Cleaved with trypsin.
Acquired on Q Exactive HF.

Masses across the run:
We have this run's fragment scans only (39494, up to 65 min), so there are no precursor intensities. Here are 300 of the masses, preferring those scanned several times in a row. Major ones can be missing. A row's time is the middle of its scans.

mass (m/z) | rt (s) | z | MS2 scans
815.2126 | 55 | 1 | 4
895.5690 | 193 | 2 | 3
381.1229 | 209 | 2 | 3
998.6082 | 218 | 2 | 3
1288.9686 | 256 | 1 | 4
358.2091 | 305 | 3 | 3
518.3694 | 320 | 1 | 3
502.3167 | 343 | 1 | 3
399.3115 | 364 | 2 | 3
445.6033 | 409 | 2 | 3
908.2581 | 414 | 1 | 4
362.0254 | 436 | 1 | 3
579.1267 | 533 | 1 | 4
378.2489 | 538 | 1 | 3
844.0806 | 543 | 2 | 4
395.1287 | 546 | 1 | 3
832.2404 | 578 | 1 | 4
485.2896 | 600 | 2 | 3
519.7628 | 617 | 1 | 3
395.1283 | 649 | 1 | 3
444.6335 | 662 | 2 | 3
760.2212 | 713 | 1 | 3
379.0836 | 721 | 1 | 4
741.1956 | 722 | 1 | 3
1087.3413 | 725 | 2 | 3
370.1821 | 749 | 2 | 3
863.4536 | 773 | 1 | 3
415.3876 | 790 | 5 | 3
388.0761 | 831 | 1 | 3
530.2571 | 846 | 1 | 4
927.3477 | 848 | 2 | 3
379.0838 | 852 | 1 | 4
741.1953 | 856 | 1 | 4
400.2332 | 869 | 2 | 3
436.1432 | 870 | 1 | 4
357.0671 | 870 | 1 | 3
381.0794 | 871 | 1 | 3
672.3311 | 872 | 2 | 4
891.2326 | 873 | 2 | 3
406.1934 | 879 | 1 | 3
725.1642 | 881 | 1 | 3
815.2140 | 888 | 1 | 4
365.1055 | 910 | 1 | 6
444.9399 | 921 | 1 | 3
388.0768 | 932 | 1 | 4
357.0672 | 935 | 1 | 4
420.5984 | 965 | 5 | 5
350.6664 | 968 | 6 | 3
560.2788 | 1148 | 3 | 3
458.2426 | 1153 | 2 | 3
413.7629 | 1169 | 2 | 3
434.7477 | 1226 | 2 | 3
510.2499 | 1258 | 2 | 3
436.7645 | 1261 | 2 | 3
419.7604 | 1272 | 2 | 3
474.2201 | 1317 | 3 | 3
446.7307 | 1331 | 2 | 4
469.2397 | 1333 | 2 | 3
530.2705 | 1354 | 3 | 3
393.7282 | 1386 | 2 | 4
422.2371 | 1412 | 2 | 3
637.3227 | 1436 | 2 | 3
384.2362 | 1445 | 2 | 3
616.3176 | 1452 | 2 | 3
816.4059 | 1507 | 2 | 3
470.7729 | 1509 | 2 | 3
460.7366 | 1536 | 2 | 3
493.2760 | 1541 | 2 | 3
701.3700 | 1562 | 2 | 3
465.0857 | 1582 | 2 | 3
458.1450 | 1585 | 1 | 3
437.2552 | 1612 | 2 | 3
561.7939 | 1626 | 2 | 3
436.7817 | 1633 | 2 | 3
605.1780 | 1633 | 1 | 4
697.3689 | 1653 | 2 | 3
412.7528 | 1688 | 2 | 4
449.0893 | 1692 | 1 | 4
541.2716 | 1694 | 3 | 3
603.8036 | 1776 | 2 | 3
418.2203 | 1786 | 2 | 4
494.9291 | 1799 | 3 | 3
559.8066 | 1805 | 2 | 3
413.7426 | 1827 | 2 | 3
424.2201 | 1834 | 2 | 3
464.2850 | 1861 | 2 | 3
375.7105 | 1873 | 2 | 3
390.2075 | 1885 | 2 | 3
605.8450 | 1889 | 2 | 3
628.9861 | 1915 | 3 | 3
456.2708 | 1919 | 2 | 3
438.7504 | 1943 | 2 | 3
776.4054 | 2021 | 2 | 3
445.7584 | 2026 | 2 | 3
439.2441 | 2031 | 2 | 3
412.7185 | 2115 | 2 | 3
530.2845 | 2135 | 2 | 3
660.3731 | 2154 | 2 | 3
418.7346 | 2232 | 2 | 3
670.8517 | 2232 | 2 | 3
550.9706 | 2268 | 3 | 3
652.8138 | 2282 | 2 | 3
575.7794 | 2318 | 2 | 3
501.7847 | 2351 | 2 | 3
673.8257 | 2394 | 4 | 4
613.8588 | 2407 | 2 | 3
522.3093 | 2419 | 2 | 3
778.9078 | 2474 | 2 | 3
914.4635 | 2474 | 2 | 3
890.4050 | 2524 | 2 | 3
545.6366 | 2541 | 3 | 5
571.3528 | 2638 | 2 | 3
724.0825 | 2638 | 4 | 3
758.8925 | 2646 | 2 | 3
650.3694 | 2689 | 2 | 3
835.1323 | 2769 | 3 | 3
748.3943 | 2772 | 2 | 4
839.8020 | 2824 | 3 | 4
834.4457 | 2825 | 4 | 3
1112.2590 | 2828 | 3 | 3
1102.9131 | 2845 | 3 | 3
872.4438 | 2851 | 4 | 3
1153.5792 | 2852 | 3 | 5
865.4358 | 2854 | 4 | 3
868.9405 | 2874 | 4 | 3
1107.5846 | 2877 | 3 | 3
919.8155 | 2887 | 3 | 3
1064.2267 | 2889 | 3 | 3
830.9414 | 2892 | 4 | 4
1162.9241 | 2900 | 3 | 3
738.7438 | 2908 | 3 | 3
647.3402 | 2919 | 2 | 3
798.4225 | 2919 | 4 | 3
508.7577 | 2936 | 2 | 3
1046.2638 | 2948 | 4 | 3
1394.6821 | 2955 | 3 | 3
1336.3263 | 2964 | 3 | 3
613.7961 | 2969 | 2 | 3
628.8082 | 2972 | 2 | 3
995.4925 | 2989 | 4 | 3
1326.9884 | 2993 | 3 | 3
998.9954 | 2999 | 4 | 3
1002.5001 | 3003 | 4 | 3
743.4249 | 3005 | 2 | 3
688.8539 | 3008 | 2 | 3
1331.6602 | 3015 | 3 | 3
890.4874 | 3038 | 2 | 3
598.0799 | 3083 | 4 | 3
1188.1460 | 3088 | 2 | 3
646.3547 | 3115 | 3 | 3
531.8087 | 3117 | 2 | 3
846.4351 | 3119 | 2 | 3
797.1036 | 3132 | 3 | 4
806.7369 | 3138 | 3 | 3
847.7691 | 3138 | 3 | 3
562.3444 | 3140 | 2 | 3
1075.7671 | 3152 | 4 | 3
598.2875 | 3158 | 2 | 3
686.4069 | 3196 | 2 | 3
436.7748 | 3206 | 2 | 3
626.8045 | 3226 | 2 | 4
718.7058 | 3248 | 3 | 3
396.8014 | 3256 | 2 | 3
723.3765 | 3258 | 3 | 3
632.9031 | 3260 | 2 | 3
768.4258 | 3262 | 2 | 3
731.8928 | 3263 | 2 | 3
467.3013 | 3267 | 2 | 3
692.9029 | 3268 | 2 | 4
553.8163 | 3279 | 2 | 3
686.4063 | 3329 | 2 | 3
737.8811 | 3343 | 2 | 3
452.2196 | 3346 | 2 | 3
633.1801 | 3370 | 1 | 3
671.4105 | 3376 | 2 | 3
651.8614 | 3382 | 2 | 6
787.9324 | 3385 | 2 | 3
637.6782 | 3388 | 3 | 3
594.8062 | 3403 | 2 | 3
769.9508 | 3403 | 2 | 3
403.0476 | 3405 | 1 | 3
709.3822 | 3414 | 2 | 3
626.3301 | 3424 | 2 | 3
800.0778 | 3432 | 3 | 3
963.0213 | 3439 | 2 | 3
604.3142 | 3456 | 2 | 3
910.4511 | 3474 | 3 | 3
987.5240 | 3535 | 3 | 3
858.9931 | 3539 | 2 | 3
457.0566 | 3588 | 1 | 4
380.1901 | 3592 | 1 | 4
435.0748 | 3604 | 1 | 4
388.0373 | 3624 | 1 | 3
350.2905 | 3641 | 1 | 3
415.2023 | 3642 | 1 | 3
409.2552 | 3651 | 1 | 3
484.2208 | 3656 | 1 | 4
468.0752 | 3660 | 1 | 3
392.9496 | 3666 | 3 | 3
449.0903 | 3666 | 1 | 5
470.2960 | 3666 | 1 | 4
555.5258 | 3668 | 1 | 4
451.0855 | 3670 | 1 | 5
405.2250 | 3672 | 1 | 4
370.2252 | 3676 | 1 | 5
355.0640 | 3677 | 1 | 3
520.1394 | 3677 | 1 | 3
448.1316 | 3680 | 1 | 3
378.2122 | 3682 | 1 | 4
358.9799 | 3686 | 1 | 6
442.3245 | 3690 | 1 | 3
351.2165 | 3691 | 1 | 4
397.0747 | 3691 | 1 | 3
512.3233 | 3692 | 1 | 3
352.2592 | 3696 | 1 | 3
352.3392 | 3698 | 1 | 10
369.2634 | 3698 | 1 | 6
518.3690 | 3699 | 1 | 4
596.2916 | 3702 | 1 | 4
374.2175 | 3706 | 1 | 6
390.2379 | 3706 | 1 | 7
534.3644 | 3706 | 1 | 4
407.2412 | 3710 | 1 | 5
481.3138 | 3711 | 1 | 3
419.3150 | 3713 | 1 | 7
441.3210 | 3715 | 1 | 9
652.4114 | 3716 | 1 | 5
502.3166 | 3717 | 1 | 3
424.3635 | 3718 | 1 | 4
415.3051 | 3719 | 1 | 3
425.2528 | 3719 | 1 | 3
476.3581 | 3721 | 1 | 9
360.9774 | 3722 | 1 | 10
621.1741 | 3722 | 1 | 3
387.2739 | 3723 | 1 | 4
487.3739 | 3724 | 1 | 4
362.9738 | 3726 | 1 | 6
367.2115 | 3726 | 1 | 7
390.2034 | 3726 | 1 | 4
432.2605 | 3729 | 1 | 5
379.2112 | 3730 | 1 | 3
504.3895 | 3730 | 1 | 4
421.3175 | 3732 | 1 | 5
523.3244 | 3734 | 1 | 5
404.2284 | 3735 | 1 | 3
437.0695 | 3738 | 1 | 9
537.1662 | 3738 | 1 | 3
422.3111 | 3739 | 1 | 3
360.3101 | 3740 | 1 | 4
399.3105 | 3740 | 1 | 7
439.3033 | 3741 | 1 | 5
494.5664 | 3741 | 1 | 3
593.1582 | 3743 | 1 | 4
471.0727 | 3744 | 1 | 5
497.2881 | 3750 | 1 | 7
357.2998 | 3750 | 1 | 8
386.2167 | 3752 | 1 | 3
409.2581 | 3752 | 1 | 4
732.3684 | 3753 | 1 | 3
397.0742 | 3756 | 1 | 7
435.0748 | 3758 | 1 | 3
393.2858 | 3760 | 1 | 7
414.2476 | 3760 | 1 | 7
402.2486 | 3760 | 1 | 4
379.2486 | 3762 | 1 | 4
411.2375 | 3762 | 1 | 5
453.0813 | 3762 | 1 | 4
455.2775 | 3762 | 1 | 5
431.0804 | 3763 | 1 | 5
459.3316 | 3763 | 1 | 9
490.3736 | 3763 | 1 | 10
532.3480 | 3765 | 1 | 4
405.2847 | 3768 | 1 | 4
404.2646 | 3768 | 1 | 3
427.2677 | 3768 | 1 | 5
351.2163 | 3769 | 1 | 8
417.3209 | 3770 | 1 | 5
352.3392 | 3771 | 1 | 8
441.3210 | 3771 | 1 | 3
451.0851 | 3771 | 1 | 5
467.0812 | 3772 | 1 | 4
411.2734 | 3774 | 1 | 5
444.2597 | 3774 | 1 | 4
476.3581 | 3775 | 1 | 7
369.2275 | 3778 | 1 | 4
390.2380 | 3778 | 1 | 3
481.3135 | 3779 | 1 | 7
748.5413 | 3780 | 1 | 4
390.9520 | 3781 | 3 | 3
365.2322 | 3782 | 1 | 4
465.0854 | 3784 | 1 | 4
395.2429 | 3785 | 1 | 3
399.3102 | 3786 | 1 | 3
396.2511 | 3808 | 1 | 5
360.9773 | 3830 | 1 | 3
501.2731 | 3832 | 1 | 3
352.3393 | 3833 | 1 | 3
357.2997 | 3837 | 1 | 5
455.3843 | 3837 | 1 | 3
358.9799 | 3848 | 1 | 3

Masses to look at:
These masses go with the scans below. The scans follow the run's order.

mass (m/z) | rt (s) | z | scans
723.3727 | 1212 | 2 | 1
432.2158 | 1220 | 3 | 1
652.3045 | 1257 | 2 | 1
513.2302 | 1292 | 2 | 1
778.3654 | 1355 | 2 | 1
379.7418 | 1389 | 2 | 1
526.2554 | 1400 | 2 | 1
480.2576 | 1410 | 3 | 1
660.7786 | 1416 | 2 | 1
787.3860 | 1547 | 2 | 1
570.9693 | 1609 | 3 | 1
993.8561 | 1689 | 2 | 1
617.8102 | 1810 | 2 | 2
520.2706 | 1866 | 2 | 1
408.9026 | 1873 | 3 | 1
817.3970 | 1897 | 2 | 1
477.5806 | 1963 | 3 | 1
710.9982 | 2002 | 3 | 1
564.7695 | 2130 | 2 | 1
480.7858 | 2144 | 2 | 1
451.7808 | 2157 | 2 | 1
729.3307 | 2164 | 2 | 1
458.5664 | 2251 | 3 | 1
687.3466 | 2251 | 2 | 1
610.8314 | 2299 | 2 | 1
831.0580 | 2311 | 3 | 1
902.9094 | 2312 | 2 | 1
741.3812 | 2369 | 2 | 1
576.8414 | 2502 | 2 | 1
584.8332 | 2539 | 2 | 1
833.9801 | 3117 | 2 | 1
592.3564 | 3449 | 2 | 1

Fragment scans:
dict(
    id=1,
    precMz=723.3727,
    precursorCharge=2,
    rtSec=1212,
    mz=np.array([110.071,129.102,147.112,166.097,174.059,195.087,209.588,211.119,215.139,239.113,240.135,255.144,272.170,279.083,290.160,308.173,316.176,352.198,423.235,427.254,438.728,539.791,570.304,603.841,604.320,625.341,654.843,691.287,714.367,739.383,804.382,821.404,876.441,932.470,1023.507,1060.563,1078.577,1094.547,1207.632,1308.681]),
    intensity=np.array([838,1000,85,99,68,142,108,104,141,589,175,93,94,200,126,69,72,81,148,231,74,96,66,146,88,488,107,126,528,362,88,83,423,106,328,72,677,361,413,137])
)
Assigned peaks: y2 +PR (272.170); y6 (625.341); y7 +N (739.383); y8 +H (876.441); y8^2 (438.728); y9 +F (1023.507); y10 +A (1094.547); y11 +L (1207.632); y11^2 (604.320); y12 +T (1308.681); y12^2 (654.843); b2 +HT (239.113); b3 +L (352.198); b4 +A (423.235); b5 +F (570.304); b7 +HN (821.404); y2-NH3 (255.144); b7-NH3 (804.382); a2 (211.119); precursor-H2O^2 (714.367); internal-TL (215.139); imm H (110.071)
Rank 1: HTLAFHNPQGAPR
Posterior probability: 0.99

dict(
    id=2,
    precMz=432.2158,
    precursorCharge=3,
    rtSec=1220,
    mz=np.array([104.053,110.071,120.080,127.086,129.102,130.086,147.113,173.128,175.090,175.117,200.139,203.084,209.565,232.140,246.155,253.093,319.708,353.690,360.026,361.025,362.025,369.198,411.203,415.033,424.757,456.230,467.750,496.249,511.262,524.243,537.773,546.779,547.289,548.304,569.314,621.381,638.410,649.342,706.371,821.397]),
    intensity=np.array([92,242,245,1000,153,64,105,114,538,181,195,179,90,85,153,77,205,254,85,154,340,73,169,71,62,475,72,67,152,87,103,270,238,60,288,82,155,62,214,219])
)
Assigned peaks: y1 +R (175.117); y2 +G (232.140); y3 +H (369.198); y4 +S (456.230); y5 +I (569.314); y6 +H (706.371); y6^2 (353.690); y7 +D (821.397); y7^2 (411.203); y8^2 +I (467.750); y9^2 +S (511.262); y10^2 +A (546.779); b2 +AM (203.084); y10-H2O^2 (537.773); a2 (175.090); internal-DH (253.093); imm M (104.053); imm H (110.071)
Rank 1: AMASIDHISHGR
Posterior probability: 0.99

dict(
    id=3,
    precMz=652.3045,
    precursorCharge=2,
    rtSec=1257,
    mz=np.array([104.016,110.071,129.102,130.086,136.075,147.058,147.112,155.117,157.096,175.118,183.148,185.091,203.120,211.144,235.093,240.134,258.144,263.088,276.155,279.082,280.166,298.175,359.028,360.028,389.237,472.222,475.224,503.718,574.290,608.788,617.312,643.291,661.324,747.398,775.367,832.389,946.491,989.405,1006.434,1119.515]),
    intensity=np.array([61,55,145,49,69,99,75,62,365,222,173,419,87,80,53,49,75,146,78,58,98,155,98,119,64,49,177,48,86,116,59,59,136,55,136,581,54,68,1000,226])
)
Assigned peaks: y1 +R (175.118); y4 +GQD (475.224); y5 +V (574.290); y6 +S (661.324); y7 +N (775.367); y8 +G (832.389); y9 +C[+71.0371] (1006.434); y9^2 (503.718); y10 +I (1119.515); y11^2 +P (608.788); b2 +SP (185.091); b3 +I (298.175); b4 +C[+71.0371] (472.222); b6 +GN (643.291); y9-NH3 (989.405); b3-H2O (280.166); a2 (157.096); internal-PI-CO (183.148); internal-PI (211.144)
Rank 1: SPIC[+71.0371]GNSVGQDR
Posterior probability: 0.90

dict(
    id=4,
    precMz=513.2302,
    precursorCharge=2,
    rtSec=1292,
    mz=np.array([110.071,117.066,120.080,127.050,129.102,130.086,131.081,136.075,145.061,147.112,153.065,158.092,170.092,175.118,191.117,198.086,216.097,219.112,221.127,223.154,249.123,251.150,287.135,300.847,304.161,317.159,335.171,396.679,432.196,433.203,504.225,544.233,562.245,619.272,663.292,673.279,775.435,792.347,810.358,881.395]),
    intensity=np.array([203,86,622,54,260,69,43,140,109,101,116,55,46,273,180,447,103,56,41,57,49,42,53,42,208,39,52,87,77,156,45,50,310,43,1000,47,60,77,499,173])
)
Assigned peaks: y1 +R (175.118); y2 +E (304.161); y3 +E (433.203); y4 +E (562.245); y5 +T (663.292); y6 +F (810.358); y7 +A (881.395); b2 +GS (145.061); b3 +A (216.097); y1-NH3 (158.092); y2-NH3 (287.135); y4-H2O (544.233); y6-H2O (792.347); y6-H2O^2 (396.679); y7-H2O^2 (432.196); b2-H2O (127.050); b3-H2O (198.086); a2 (117.066); precursor-H2O^2 (504.225); internal-AF-CO (191.117); internal-AF (219.112); internal-FT-CO (221.127); internal-FT (249.123); imm F (120.080)
Rank 1: GSAFTEEER
Posterior probability: 0.99

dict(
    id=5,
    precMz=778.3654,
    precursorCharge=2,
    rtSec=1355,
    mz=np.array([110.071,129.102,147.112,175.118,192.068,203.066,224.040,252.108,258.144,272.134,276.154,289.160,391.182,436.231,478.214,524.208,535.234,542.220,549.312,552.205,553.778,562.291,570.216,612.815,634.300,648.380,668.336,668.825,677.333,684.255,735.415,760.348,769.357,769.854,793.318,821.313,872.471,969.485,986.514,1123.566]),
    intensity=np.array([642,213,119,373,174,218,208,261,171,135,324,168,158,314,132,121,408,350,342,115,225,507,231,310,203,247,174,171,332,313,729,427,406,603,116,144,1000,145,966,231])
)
Assigned peaks: y1 +R (175.118); y2 +N (289.160); y3 +F (436.231); y4 +L (549.312); y5 +V (648.380); y6 +S (735.415); y7 +H (872.471); y8 +N (986.514); y9 +H (1123.566); y9^2 (562.291); y10^2 +T (612.815); y11^2 +E (677.333); b2 +SD (203.066); b5 +ETH (570.216); b6 +N (684.255); b7 +H (821.313); y2-NH3 (272.134); y8-NH3 (969.485); y9-NH3^2 (553.778); y11-H2O^2 (668.336); y11-NH3^2 (668.825); b5-H2O (552.205); a5 (542.220); a7 (793.318); precursor-H2O^2 (769.357); precursor-NH3^2 (769.854); internal-HN (252.108); imm H (110.071)
Rank 1: SDETHNHSVLFNR
Posterior probability: 0.99

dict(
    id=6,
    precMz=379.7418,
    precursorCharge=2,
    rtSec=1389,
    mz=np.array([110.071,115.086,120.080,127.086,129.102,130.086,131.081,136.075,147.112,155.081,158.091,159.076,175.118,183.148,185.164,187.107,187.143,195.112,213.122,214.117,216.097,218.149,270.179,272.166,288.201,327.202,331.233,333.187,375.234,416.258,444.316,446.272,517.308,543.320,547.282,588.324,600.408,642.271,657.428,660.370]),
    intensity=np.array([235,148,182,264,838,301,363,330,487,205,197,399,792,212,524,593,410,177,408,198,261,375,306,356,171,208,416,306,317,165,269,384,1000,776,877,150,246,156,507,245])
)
Assigned peaks: y1 +K (147.112); y2 +A (218.149); y3 +L (331.233); y4 +I (444.316); y6 +GV (600.408); y7 +G (657.428); b2 +TG (159.076); b3 +G (216.097); y1-H2O (129.102); y1-NH3 (130.086); a2 (131.081); internal-GGV (214.117); internal-GVI (270.179); internal-GGVI (327.202)
Rank 1: TGGVILAK
Posterior probability: 0.99

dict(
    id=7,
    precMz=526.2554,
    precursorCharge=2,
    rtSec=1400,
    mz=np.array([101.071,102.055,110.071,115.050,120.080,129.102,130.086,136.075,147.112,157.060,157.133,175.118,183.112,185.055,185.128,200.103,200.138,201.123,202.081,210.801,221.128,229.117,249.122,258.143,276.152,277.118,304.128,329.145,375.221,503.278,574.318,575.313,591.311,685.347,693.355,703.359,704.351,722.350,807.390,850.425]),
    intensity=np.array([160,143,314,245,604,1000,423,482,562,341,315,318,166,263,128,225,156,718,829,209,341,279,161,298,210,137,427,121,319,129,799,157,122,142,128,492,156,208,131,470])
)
Assigned peaks: y1 +K (147.112); y2 +E (276.152); y3 +V (375.221); y4 +Q (503.278); y5 +A (574.318); y6 +E (703.359); y7 +F (850.425); b2 +SN (202.081); y1-H2O (129.102); y1-NH3 (130.086); y2-H2O (258.143); y6-H2O (685.347); b2-NH3 (185.055); internal-AQ (200.103); internal-VE-CO (201.123); internal-VE (229.117); internal-FE-CO (249.122); internal-FE (277.118); internal-EAQ (329.145); imm Q (101.071); imm E (102.055); imm F (120.080)
Rank 1: SNFEAQVEK
Posterior probability: 0.99

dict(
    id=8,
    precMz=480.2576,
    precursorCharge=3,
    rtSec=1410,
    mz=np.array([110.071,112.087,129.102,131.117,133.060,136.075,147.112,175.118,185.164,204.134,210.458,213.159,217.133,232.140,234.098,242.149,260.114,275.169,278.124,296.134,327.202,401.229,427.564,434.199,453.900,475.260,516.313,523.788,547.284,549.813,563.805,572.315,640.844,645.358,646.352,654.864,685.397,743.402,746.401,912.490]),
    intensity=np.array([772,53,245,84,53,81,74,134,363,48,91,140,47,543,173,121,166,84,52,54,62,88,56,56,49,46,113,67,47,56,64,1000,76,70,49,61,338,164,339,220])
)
Assigned peaks: y1 +R (175.118); y2 +G (232.140); y4 +SD (434.199); y5 +L (547.284); y6 +V (646.352); y7 +P (743.402); y9^2 +FR (523.788); y10^2 +P (572.315); y11^2 +H (640.844); y11^3 (427.564); b3 +GTH (296.134); y10-NH3^2 (563.805); b3-H2O (278.124); internal-PFR (401.229); imm H (110.071); imm R-NH3 (112.087)
Rank 1: GTHPFRPVLSDGR
Posterior probability: 0.99
Probable co-eluting peptide: VLTEAAVAGK [z=2] - y1 (147.112); y2 (204.134); b2 (213.159); y3 (275.169); y6 (516.313); y7 (645.358); y8 (746.401)

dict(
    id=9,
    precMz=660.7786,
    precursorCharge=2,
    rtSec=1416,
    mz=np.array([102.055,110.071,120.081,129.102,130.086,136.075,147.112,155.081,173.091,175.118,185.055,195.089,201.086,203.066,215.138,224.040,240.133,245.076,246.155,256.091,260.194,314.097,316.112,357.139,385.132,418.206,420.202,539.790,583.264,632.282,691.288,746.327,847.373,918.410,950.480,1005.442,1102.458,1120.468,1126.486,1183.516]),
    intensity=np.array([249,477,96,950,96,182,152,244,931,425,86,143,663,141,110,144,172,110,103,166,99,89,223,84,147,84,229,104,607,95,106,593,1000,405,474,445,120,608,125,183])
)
Assigned peaks: y1 +R (175.118); y2 +A (246.155); y3 +C[+71.0371] (420.202); y4 +Y (583.264); y5 +Y (746.327); y6 +T (847.373); y7 +A (918.410); y8 +S (1005.442); y9 +D (1120.468); b2 +AQ[+0.9840] (201.086); b3 +D (316.112); y9-H2O (1102.458); b4-H2O (385.132); a2 (173.091); internal-DS-H2O (185.055); internal-DS (203.066); internal-Q[+0.9840]D (245.076); imm Y (136.075)
Rank 1: AQ[+0.9840]DSATYYC[+71.0371]AR
Posterior probability: 0.90

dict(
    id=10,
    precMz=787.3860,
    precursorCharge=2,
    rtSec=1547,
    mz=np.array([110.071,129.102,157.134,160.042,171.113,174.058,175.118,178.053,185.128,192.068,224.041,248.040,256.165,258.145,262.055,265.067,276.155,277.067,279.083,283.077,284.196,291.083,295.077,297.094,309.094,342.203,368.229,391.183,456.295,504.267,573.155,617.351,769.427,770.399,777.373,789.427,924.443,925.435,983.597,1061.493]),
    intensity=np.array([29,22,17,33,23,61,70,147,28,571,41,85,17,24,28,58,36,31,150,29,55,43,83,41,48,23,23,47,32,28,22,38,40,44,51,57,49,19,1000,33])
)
Assigned peaks: y1 +R (175.118); y7 (777.373); y8 +F (924.443); y9 +H (1061.493); b2 +AL (185.128); b3 +A (256.165); a2 (157.134); imm H (110.071)
Rank 1: ALAEQHFGETVSER
Posterior probability: 0.90

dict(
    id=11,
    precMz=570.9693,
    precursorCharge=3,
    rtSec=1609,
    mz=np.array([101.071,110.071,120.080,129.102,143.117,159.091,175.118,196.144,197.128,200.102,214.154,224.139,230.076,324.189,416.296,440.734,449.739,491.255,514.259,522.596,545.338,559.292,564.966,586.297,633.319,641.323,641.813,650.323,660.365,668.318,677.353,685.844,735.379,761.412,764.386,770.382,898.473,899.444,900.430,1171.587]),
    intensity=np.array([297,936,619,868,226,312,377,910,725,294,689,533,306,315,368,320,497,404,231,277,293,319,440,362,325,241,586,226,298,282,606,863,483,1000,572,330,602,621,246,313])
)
Assigned peaks: y3 +IRK (416.296); y4 +E (545.338); y5 +D (660.365); y6 +T (761.412); y7 +H (898.473); y7^2 (449.739); y9 +SW (1171.587); y9^2 (586.297); y10^2 +Q (650.323); y11^2 +A (685.844); y12^2 +V (735.379); y1-H2O (129.102); y7-H2O^2 (440.734); y10-H2O^2 (641.323); y10-NH3^2 (641.813); b2-H2O (224.139); b3-NH3 (324.189); a1 (101.071); a2 (214.154); precursor-H2O^3 (564.966); internal-AQ (200.102); internal-DEIR (514.259); imm H (110.071); imm W (159.091)
Rank 1: QLVAQSWHTDEIRK
Posterior probability: 0.99

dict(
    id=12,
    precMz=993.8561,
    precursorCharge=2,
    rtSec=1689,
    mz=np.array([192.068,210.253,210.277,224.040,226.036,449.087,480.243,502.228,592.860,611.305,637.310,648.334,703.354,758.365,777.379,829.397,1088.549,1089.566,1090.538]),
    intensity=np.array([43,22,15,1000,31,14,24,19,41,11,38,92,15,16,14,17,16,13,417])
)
Assigned peaks: none made
Rank 1: not identified

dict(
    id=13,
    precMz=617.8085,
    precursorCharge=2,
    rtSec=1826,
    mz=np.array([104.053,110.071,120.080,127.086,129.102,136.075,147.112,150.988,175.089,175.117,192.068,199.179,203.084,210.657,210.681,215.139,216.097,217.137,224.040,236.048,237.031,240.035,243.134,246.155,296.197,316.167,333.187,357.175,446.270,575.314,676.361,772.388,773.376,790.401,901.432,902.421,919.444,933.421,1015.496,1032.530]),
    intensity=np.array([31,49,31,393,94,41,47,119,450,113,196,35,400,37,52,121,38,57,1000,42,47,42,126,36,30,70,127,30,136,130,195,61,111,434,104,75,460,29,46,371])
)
Assigned peaks: y1 +R (175.117); y2 +A (246.155); y3 +S (333.187); y4 +L (446.270); y5 +E (575.314); y6 +T (676.361); y7 +N (790.401); y8 +E (919.444); y9 +L (1032.530); b2 +AM (203.084); b3 +L (316.167); b8 (902.421); y7-H2O (772.388); y7-NH3 (773.376); y8-H2O (901.432); y9-NH3 (1015.496); a2 (175.089); internal-LE-CO (215.139); internal-NT (216.097); internal-LE (243.134); internal-LEN (357.175); imm M (104.053)
Rank 1: AMLENTELSAR
Posterior probability: 0.99

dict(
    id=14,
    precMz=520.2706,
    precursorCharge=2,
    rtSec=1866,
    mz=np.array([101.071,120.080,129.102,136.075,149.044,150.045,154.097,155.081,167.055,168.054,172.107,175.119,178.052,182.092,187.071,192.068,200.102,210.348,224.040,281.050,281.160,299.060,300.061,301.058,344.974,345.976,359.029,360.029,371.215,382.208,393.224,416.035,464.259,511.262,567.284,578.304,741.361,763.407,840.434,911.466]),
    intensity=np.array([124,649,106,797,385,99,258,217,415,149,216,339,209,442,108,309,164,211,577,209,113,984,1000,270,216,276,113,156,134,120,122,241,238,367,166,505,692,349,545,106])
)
Assigned peaks: y1 +R (175.119); y3 +FA (393.224); y4 +A (464.259); y5 +N (578.304); y6 +Y (741.361); y7 +V (840.434); y8 +A (911.466); b2 +QA (200.102); b2-H2O (182.092); b3-H2O (281.160); a1 (101.071); a2 (172.107); precursor-H2O^2 (511.262); imm F (120.080); imm Y (136.075)
Rank 1: QAVYNAFAR
Posterior probability: 0.99

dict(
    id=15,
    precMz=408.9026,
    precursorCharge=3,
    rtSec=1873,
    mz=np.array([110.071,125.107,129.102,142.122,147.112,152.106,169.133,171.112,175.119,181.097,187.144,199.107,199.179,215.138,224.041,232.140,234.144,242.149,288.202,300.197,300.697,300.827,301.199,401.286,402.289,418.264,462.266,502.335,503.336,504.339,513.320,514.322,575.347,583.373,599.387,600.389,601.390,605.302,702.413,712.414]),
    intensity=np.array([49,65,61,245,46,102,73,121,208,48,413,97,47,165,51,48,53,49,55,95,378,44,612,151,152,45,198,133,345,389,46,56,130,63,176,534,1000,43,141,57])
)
Assigned peaks: none made
Rank 1: not identified

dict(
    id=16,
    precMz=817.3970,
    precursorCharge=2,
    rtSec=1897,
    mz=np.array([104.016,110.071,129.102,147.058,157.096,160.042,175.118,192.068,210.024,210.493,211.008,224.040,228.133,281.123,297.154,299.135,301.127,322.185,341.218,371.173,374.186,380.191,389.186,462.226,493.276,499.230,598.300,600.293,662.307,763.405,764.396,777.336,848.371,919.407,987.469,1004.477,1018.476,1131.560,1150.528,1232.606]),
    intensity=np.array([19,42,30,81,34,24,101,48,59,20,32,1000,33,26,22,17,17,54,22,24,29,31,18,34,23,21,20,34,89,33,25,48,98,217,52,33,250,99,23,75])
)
Assigned peaks: y1 +R (175.118); y4 +TAD (462.226); y6 +AE (662.307); y7 +D (777.336); y8 +A (848.371); y9 +A (919.407); y10 +V (1018.476); y11 +I (1131.560); y12 +T (1232.606); b2 +VG (157.096); b3 +A (228.133); b6-H2O (598.300); a2 (129.102); internal-C[+71.0371]TI-H2O (371.173); internal-C[+71.0371]TI (389.186)
Rank 1: VGAC[+71.0371]TIVAADAETADR
Posterior probability: 0.90

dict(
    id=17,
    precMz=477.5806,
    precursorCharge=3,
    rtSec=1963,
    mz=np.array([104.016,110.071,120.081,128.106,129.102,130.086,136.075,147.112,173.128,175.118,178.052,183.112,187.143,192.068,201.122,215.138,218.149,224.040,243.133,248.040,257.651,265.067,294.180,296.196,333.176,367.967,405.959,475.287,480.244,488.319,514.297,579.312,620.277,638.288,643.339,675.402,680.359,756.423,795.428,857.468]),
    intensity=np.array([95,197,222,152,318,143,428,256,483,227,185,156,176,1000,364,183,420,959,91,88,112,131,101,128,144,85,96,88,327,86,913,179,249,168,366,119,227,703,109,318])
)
Assigned peaks: y1 +K (147.112); y2 +A (218.149); y3 +D (333.176); y4 +F (480.244); y5 +V (579.312); y6 +T (680.359); b7 (638.288); y1-H2O (129.102); y1-NH3 (130.086); y2-NH3 (201.122); b7-H2O (620.277); imm H (110.071); imm F (120.081)
Rank 1: VDHGAGTLTVFDAK
Posterior probability: 0.99

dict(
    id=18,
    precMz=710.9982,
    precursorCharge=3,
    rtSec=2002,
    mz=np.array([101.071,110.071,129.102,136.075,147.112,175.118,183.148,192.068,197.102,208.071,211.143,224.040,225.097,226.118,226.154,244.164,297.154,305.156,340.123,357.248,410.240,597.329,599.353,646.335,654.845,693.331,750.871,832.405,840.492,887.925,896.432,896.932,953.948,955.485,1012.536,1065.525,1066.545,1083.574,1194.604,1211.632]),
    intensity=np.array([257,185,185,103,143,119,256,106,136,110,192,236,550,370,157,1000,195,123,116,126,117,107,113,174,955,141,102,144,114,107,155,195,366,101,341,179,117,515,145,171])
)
Assigned peaks: y1 +R (175.118); y4^2 +DRY (305.156); y12^2 (750.871); y13^2 +Y (832.405); y14^2 +Q (896.432); y15^2 +D (953.948); b2 +SH (225.097); b3 +D (340.123); y14-NH3^2 (887.925); a2 (197.102); imm Q (101.071); imm H (110.071); imm Y (136.075); y14^2+i (896.932)
Rank 1: SHDQYNTTIYALDDRYR
Posterior probability: 0.90
Probable co-eluting peptide: LPQAGDQLNQLPK [z=2] - y1 (147.112); b2 (211.143); y2 (244.164); y3 (357.248); b4 (410.240); y7 (840.492); y9 (1012.536); b10 (1065.525); y10 (1083.574); y11 (1211.632)

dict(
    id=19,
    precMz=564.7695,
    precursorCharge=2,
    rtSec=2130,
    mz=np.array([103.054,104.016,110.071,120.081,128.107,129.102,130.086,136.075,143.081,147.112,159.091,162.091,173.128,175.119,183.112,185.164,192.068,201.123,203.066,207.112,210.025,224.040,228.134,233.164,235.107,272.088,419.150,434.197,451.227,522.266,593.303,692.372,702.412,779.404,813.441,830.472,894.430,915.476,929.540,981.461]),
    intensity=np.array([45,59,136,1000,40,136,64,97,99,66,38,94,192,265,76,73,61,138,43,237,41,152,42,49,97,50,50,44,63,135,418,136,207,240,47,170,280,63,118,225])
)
Assigned peaks: y1 +R (175.119); y3 +FE (451.227); y4 +A (522.266); y5 +A (593.303); y6 +V (692.372); y7 +S (779.404); y8 +D (894.430); y9 +S (981.461); b2 +FS (235.107); a2 (207.112); internal-AA (143.081); internal-SD (203.066); imm F (120.081)
Rank 1: FSDSVAAFER
Posterior probability: 0.99

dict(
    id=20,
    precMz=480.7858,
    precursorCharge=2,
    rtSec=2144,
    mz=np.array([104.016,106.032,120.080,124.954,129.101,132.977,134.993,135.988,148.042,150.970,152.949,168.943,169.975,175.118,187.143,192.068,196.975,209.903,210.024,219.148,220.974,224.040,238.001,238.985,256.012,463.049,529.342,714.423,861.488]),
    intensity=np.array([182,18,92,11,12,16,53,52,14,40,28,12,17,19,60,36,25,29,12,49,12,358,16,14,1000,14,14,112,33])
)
Assigned peaks: y1 +R (175.118); y4 +IQI (529.342); y6 +GQ (714.423); y7 +F (861.488); a2 (219.148); imm F (120.080)
Rank 1: VFGQIQIR
Posterior probability: 0.90

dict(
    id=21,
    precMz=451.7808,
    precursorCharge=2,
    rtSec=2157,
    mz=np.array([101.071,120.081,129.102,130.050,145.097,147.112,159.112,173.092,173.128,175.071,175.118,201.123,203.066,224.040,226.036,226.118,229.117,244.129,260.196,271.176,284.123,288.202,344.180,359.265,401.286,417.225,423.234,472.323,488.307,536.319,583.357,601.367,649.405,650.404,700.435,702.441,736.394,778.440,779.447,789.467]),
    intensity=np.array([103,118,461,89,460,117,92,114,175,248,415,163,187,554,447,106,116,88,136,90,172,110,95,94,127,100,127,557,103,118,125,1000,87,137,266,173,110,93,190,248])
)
Assigned peaks: y1 +K (147.112); y2 +L (260.196); y3 +V (359.265); y4 +E (488.307); y6 +TL (702.441); y7 +S (789.467); b2 +LS (201.123); y1-H2O (129.102); a2 (173.128)
Rank 1: LSTLEVLK
Posterior probability: 0.90
Probable co-eluting peptide: TAGVDKEILTFR [z=3] - b2 (173.092); y1 (175.118); y3 (423.234); y4 (536.319); y5 (649.405); y6 (778.440)

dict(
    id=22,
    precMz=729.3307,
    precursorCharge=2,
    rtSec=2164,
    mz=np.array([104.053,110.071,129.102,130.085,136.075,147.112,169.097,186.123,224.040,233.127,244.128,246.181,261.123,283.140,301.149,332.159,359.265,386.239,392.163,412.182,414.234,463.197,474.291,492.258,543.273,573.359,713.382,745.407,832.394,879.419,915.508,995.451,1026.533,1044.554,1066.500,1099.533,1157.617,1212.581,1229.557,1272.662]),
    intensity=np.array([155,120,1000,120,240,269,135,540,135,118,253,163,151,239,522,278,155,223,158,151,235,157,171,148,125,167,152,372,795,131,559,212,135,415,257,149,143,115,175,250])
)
Assigned peaks: y4 (492.258); y7 +PQD (832.394); y8 +Y (995.451); y9 +A (1066.500); y10 +Y (1229.557); b3 +MPY (392.163); b4 +A (463.197); internal-PYA (332.159); imm M (104.053); imm Y (136.075)
Rank 1: MPYAYPQDVSMR
Posterior probability: 0.90

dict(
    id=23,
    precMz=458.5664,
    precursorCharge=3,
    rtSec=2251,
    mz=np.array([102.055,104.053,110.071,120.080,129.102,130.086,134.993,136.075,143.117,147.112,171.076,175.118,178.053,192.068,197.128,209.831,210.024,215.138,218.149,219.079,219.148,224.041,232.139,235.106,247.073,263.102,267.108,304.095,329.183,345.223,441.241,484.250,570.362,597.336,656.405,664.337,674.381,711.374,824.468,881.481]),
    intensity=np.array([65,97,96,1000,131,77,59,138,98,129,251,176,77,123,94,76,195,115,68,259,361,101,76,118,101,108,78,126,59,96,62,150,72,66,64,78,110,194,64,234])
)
Assigned peaks: y1 +K (147.112); y2 +A (218.149); y4 +HE (484.250); y5 +L (597.336); y6 +N (711.374); y7 +I (824.468); y8 +G (881.481); y8^2 (441.241); y1-H2O (129.102); y1-NH3 (130.086); y3-H2O (329.183); a2 (219.148); internal-DM-CO (219.079); internal-FD-CO (235.106); internal-DM (247.073); internal-FD (263.102); internal-HE (267.108); internal-DMG (304.095); imm E (102.055); imm M (104.053); imm H (110.071); imm F (120.080)
Rank 1: VFDMGINLHEAK
Posterior probability: 0.99

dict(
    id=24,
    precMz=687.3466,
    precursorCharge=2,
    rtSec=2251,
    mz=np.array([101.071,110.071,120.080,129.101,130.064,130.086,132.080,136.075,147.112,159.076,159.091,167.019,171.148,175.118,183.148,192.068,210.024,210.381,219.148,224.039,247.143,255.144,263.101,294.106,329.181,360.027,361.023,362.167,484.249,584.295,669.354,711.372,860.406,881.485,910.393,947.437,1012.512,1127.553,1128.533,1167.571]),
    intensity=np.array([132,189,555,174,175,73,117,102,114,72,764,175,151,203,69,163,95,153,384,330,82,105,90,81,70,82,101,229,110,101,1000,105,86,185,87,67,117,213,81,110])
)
Same neutral mass as scan 23, at another charge and at about the same time. The peaks in common include that scan's y1, y4, y6 and y8.
Assigned peaks: y1 +K (147.112); y4 +HEA (484.249); y6 +NL (711.372); y8 +GI (881.485); y9 +M (1012.512); y10 +D (1127.553); b2 +VF (247.143); b3 +D (362.167); y1-H2O (129.101); y1-NH3 (130.086); y3-H2O (329.181); a2 (219.148); imm H (110.071); imm F (120.080)
Rank 1: VFDMGINLHEAK
Posterior probability: 0.99

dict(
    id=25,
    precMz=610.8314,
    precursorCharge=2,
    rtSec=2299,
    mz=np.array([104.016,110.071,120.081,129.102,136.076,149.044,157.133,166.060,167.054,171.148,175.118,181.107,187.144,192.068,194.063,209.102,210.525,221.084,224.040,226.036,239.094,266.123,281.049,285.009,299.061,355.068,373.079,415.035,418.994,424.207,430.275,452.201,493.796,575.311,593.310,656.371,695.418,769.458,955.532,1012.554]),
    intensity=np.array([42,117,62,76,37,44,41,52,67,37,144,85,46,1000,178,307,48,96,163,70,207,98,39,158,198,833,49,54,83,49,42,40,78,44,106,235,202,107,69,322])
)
Assigned peaks: y1 +R (175.118); y4 +ALA (430.275); y6 +PE (656.371); y7 +L (769.458); y8 +W (955.532); y9 +G (1012.554); y10^2 +H (575.311); b2 +AH (209.102); b3 +G (266.123); b4 +W (452.201); a2 (181.107); a4 (424.207); imm H (110.071)
Rank 1: AHGWLPEALAR
Posterior probability: 0.99

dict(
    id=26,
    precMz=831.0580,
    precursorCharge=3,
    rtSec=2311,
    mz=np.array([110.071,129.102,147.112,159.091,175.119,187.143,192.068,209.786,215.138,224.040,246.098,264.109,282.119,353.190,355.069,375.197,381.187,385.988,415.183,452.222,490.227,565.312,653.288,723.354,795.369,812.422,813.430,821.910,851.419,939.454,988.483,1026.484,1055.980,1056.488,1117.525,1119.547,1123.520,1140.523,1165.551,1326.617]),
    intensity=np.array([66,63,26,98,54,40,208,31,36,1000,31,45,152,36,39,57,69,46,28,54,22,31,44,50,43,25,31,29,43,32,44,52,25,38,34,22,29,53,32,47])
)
Assigned peaks: y1 +K (147.112); y4 +GGN (375.197); y5 +D (490.227); y6 +Y (653.288); y9 +GTK (939.454); y10 +S (1026.484); y11 +N (1140.523); y12 +W (1326.617); y20^2 (1055.980); b3 +GSH (282.119); b4 +V (381.187); b5 +A (452.222); b6 +I (565.312); b8 +DD (795.369); b12 (1165.551); y1-H2O (129.102); y11-NH3 (1123.520); b3-H2O (264.109); a4 (353.190); internal-AIDD (415.183); imm H (110.071); imm W (159.091); y20^2+i (1056.488)
Rank 1: GSHVAIDDIEGAWNSGTKYDGGNK
Posterior probability: 0.99

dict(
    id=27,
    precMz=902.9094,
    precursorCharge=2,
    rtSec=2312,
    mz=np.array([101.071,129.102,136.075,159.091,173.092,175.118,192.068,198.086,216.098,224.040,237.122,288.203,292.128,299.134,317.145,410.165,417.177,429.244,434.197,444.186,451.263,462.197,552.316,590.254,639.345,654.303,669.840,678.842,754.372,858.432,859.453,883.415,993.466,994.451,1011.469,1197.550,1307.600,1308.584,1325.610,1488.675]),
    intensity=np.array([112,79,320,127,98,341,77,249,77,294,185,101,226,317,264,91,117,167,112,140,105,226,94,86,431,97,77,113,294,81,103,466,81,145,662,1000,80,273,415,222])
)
Assigned peaks: y1 +R (175.118); y2 +I (288.203); y3 +Y (451.263); y4 +T (552.316); y5 +S (639.345); y6 +D (754.372); y7 +E (883.415); y8 +Q (1011.469); y9 +W (1197.550); y10 +Q (1325.610); y11 +Y (1488.675); b3 +GSA (216.098); b4 +T (317.145); y8-H2O (993.466); y8-NH3 (994.451); y10-H2O (1307.600); y10-NH3 (1308.584); y10-H2O^2 (654.303); b3-H2O (198.086); b4-H2O (299.134); b5-H2O (462.197); b6-H2O (590.254); internal-AT (173.092); internal-YQ (292.128); internal-WQE (444.186); imm Q (101.071); imm Y (136.075); imm W (159.091)
Rank 1: GSATYQWQEDSTYIR
Posterior probability: 0.99

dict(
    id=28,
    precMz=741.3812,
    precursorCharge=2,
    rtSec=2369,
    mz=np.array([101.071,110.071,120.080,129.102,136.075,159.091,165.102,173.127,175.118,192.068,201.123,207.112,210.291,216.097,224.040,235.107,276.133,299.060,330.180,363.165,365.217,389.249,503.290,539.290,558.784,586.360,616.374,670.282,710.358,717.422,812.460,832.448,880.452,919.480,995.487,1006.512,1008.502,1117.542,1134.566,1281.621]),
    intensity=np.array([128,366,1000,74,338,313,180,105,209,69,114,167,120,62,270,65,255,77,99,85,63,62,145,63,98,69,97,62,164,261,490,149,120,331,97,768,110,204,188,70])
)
Assigned peaks: y1 +R (175.118); y3 +TL (389.249); y4 +N (503.290); y5 +L (616.374); y6 +T (717.422); y7 +D (832.448); y8 +S (919.480); y9 +S (1006.512); y10 +Q (1134.566); b2 +LS (201.123); y10-NH3 (1117.542); y10-H2O^2 (558.784); b3-H2O (330.180); a2 (173.127); internal-SF-CO (207.112); internal-QS (216.097); internal-SF (235.107); internal-FQ (276.133); internal-SFQ (363.165); imm Q (101.071); imm F (120.080)
Rank 1: LSFQSSDTLNTLR
Posterior probability: 0.99

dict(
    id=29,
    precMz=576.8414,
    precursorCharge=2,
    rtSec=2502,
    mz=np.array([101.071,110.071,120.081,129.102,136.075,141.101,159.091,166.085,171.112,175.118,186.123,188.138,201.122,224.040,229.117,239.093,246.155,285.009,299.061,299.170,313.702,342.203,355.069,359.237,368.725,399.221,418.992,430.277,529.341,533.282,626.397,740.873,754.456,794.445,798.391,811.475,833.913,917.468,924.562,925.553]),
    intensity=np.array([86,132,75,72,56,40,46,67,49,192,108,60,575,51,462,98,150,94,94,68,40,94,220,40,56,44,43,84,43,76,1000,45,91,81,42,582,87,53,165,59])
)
Assigned peaks: y1 +R (175.118); y2 +A (246.155); y3 +L (359.237); y4 +A (430.277); y5 +V (529.341); y6 +P (626.397); y6^2 (313.702); y7 +Q (754.456); y8 +G (811.475); y9 +L (924.562); b2 +DL (229.117); b3 +L (342.203); b4 +G (399.221); b8 (794.445); a2 (201.122); internal-LG (171.112); internal-LGQ (299.170); imm Q (101.071)
Rank 1: DLLGQPVALAR
Posterior probability: 0.99

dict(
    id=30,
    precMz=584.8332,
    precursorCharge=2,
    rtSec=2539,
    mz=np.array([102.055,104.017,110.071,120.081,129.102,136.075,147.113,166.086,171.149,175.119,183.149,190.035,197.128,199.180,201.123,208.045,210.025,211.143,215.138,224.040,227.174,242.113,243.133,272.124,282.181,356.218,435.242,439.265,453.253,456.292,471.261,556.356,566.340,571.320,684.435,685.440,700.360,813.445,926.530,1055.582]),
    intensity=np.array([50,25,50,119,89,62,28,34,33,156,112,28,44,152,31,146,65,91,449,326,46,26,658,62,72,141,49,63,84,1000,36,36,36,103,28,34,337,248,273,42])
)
Assigned peaks: y1 +R (175.119); y4 +PAL (456.292); y5 +D (571.320); y6 +E (700.360); y7 +I (813.445); y8 +L (926.530); b2 +LE (243.133); b3 +L (356.218); y4-NH3 (439.265); a2 (215.138); internal-LI-CO (199.180); internal-LI (227.174); internal-PAL (282.181); imm E (102.055)
Rank 1: LELIEDPALR
Posterior probability: 0.99

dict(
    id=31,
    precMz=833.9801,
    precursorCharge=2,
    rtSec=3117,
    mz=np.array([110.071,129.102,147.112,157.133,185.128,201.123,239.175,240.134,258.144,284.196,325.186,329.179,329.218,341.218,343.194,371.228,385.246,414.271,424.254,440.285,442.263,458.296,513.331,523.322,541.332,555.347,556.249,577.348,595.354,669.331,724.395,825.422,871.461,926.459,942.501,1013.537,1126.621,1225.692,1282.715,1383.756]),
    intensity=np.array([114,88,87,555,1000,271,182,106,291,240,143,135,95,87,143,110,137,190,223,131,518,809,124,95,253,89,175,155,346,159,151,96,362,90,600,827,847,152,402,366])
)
Assigned peaks: y1 +K (147.112); y4 +PTL (458.296); y5 +H (595.354); y6 +E (724.395); y7 +F (871.461); y8 +A (942.501); y9 +A (1013.537); y10 +L (1126.621); y11 +V (1225.692); y12 +G (1282.715); y13 +T (1383.756); b2 +AL (185.128); b3 +V (284.196); b4 +T (385.246); b5 +G (442.263); b6 +V (541.332); y1-H2O (129.102); y4-H2O (440.285); y5-H2O (577.348); b5-H2O (424.254); b6-H2O (523.322); a2 (157.133); a5 (414.271); internal-VT (201.123); internal-VTG-H2O (240.134); internal-VTG (258.144); internal-GVLA (341.218); internal-LVTG (371.228); imm H (110.071)
Rank 1: ALVTGVLAAFEHPTLK
Posterior probability: 0.99

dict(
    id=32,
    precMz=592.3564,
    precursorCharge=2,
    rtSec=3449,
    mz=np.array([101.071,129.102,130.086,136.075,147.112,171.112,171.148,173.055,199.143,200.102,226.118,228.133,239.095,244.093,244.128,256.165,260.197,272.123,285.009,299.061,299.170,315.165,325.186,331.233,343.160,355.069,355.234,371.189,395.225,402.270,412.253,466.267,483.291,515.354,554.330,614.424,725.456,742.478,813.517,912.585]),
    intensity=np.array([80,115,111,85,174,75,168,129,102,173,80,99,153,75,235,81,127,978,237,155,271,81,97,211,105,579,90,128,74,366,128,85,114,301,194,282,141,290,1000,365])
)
Assigned peaks: y1 +K (147.112); y2 +L (260.197); y3 +A (331.233); y4 +A (402.270); y5 +I (515.354); y6 +V (614.424); y7 +Q (742.478); y8 +A (813.517); y9 +V (912.585); b2 +GD (173.055); b3 +V (272.123); b4 +V (371.189); y1-H2O (129.102); y1-NH3 (130.086); y7-NH3 (725.456); a3 (244.128); internal-VA (171.112); internal-VV-CO (171.148); internal-VV (199.143); internal-AQ (200.102); internal-QV (228.133); internal-IAA (256.165); internal-VAQ (299.170); internal-VIAA (355.234); internal-AQVI (412.253); imm Q (101.071)
Rank 1: GDVVAQVIAALK
Posterior probability: 0.99

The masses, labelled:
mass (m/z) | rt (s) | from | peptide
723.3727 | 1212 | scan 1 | HTLAFHNPQGAPR
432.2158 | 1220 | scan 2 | AMASIDHISHGR
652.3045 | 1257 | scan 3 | SPIC[+71.0371]GNSVGQDR
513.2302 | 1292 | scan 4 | GSAFTEEER
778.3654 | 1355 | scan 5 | SDETHNHSVLFNR
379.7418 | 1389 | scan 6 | TGGVILAK
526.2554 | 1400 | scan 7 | SNFEAQVEK
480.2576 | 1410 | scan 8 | GTHPFRPVLSDGR
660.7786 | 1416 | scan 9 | AQ[+0.9840]DSATYYC[+71.0371]AR
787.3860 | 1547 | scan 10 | ALAEQHFGETVSER
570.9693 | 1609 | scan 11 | QLVAQSWHTDEIRK
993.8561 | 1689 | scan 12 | unknown
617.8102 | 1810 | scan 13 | AMLENTELSAR
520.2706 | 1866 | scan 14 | QAVYNAFAR
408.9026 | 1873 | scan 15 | unknown
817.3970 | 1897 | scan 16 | VGAC[+71.0371]TIVAADAETADR
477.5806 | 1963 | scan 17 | VDHGAGTLTVFDAK
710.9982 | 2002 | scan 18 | SHDQYNTTIYALDDRYR
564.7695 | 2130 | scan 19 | FSDSVAAFER
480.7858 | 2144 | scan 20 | VFGQIQIR
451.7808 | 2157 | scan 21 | LSTLEVLK
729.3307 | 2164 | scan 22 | MPYAYPQDVSMR
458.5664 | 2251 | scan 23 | VFDMGINLHEAK
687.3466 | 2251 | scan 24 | VFDMGINLHEAK
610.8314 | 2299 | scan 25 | AHGWLPEALAR
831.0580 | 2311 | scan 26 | GSHVAIDDIEGAWNSGTKYDGGNK
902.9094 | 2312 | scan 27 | GSATYQWQEDSTYIR
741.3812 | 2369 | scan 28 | LSFQSSDTLNTLR
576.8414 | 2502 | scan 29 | DLLGQPVALAR
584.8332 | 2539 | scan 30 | LELIEDPALR
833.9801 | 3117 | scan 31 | ALVTGVLAAFEHPTLK
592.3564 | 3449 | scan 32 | GDVVAQVIAALK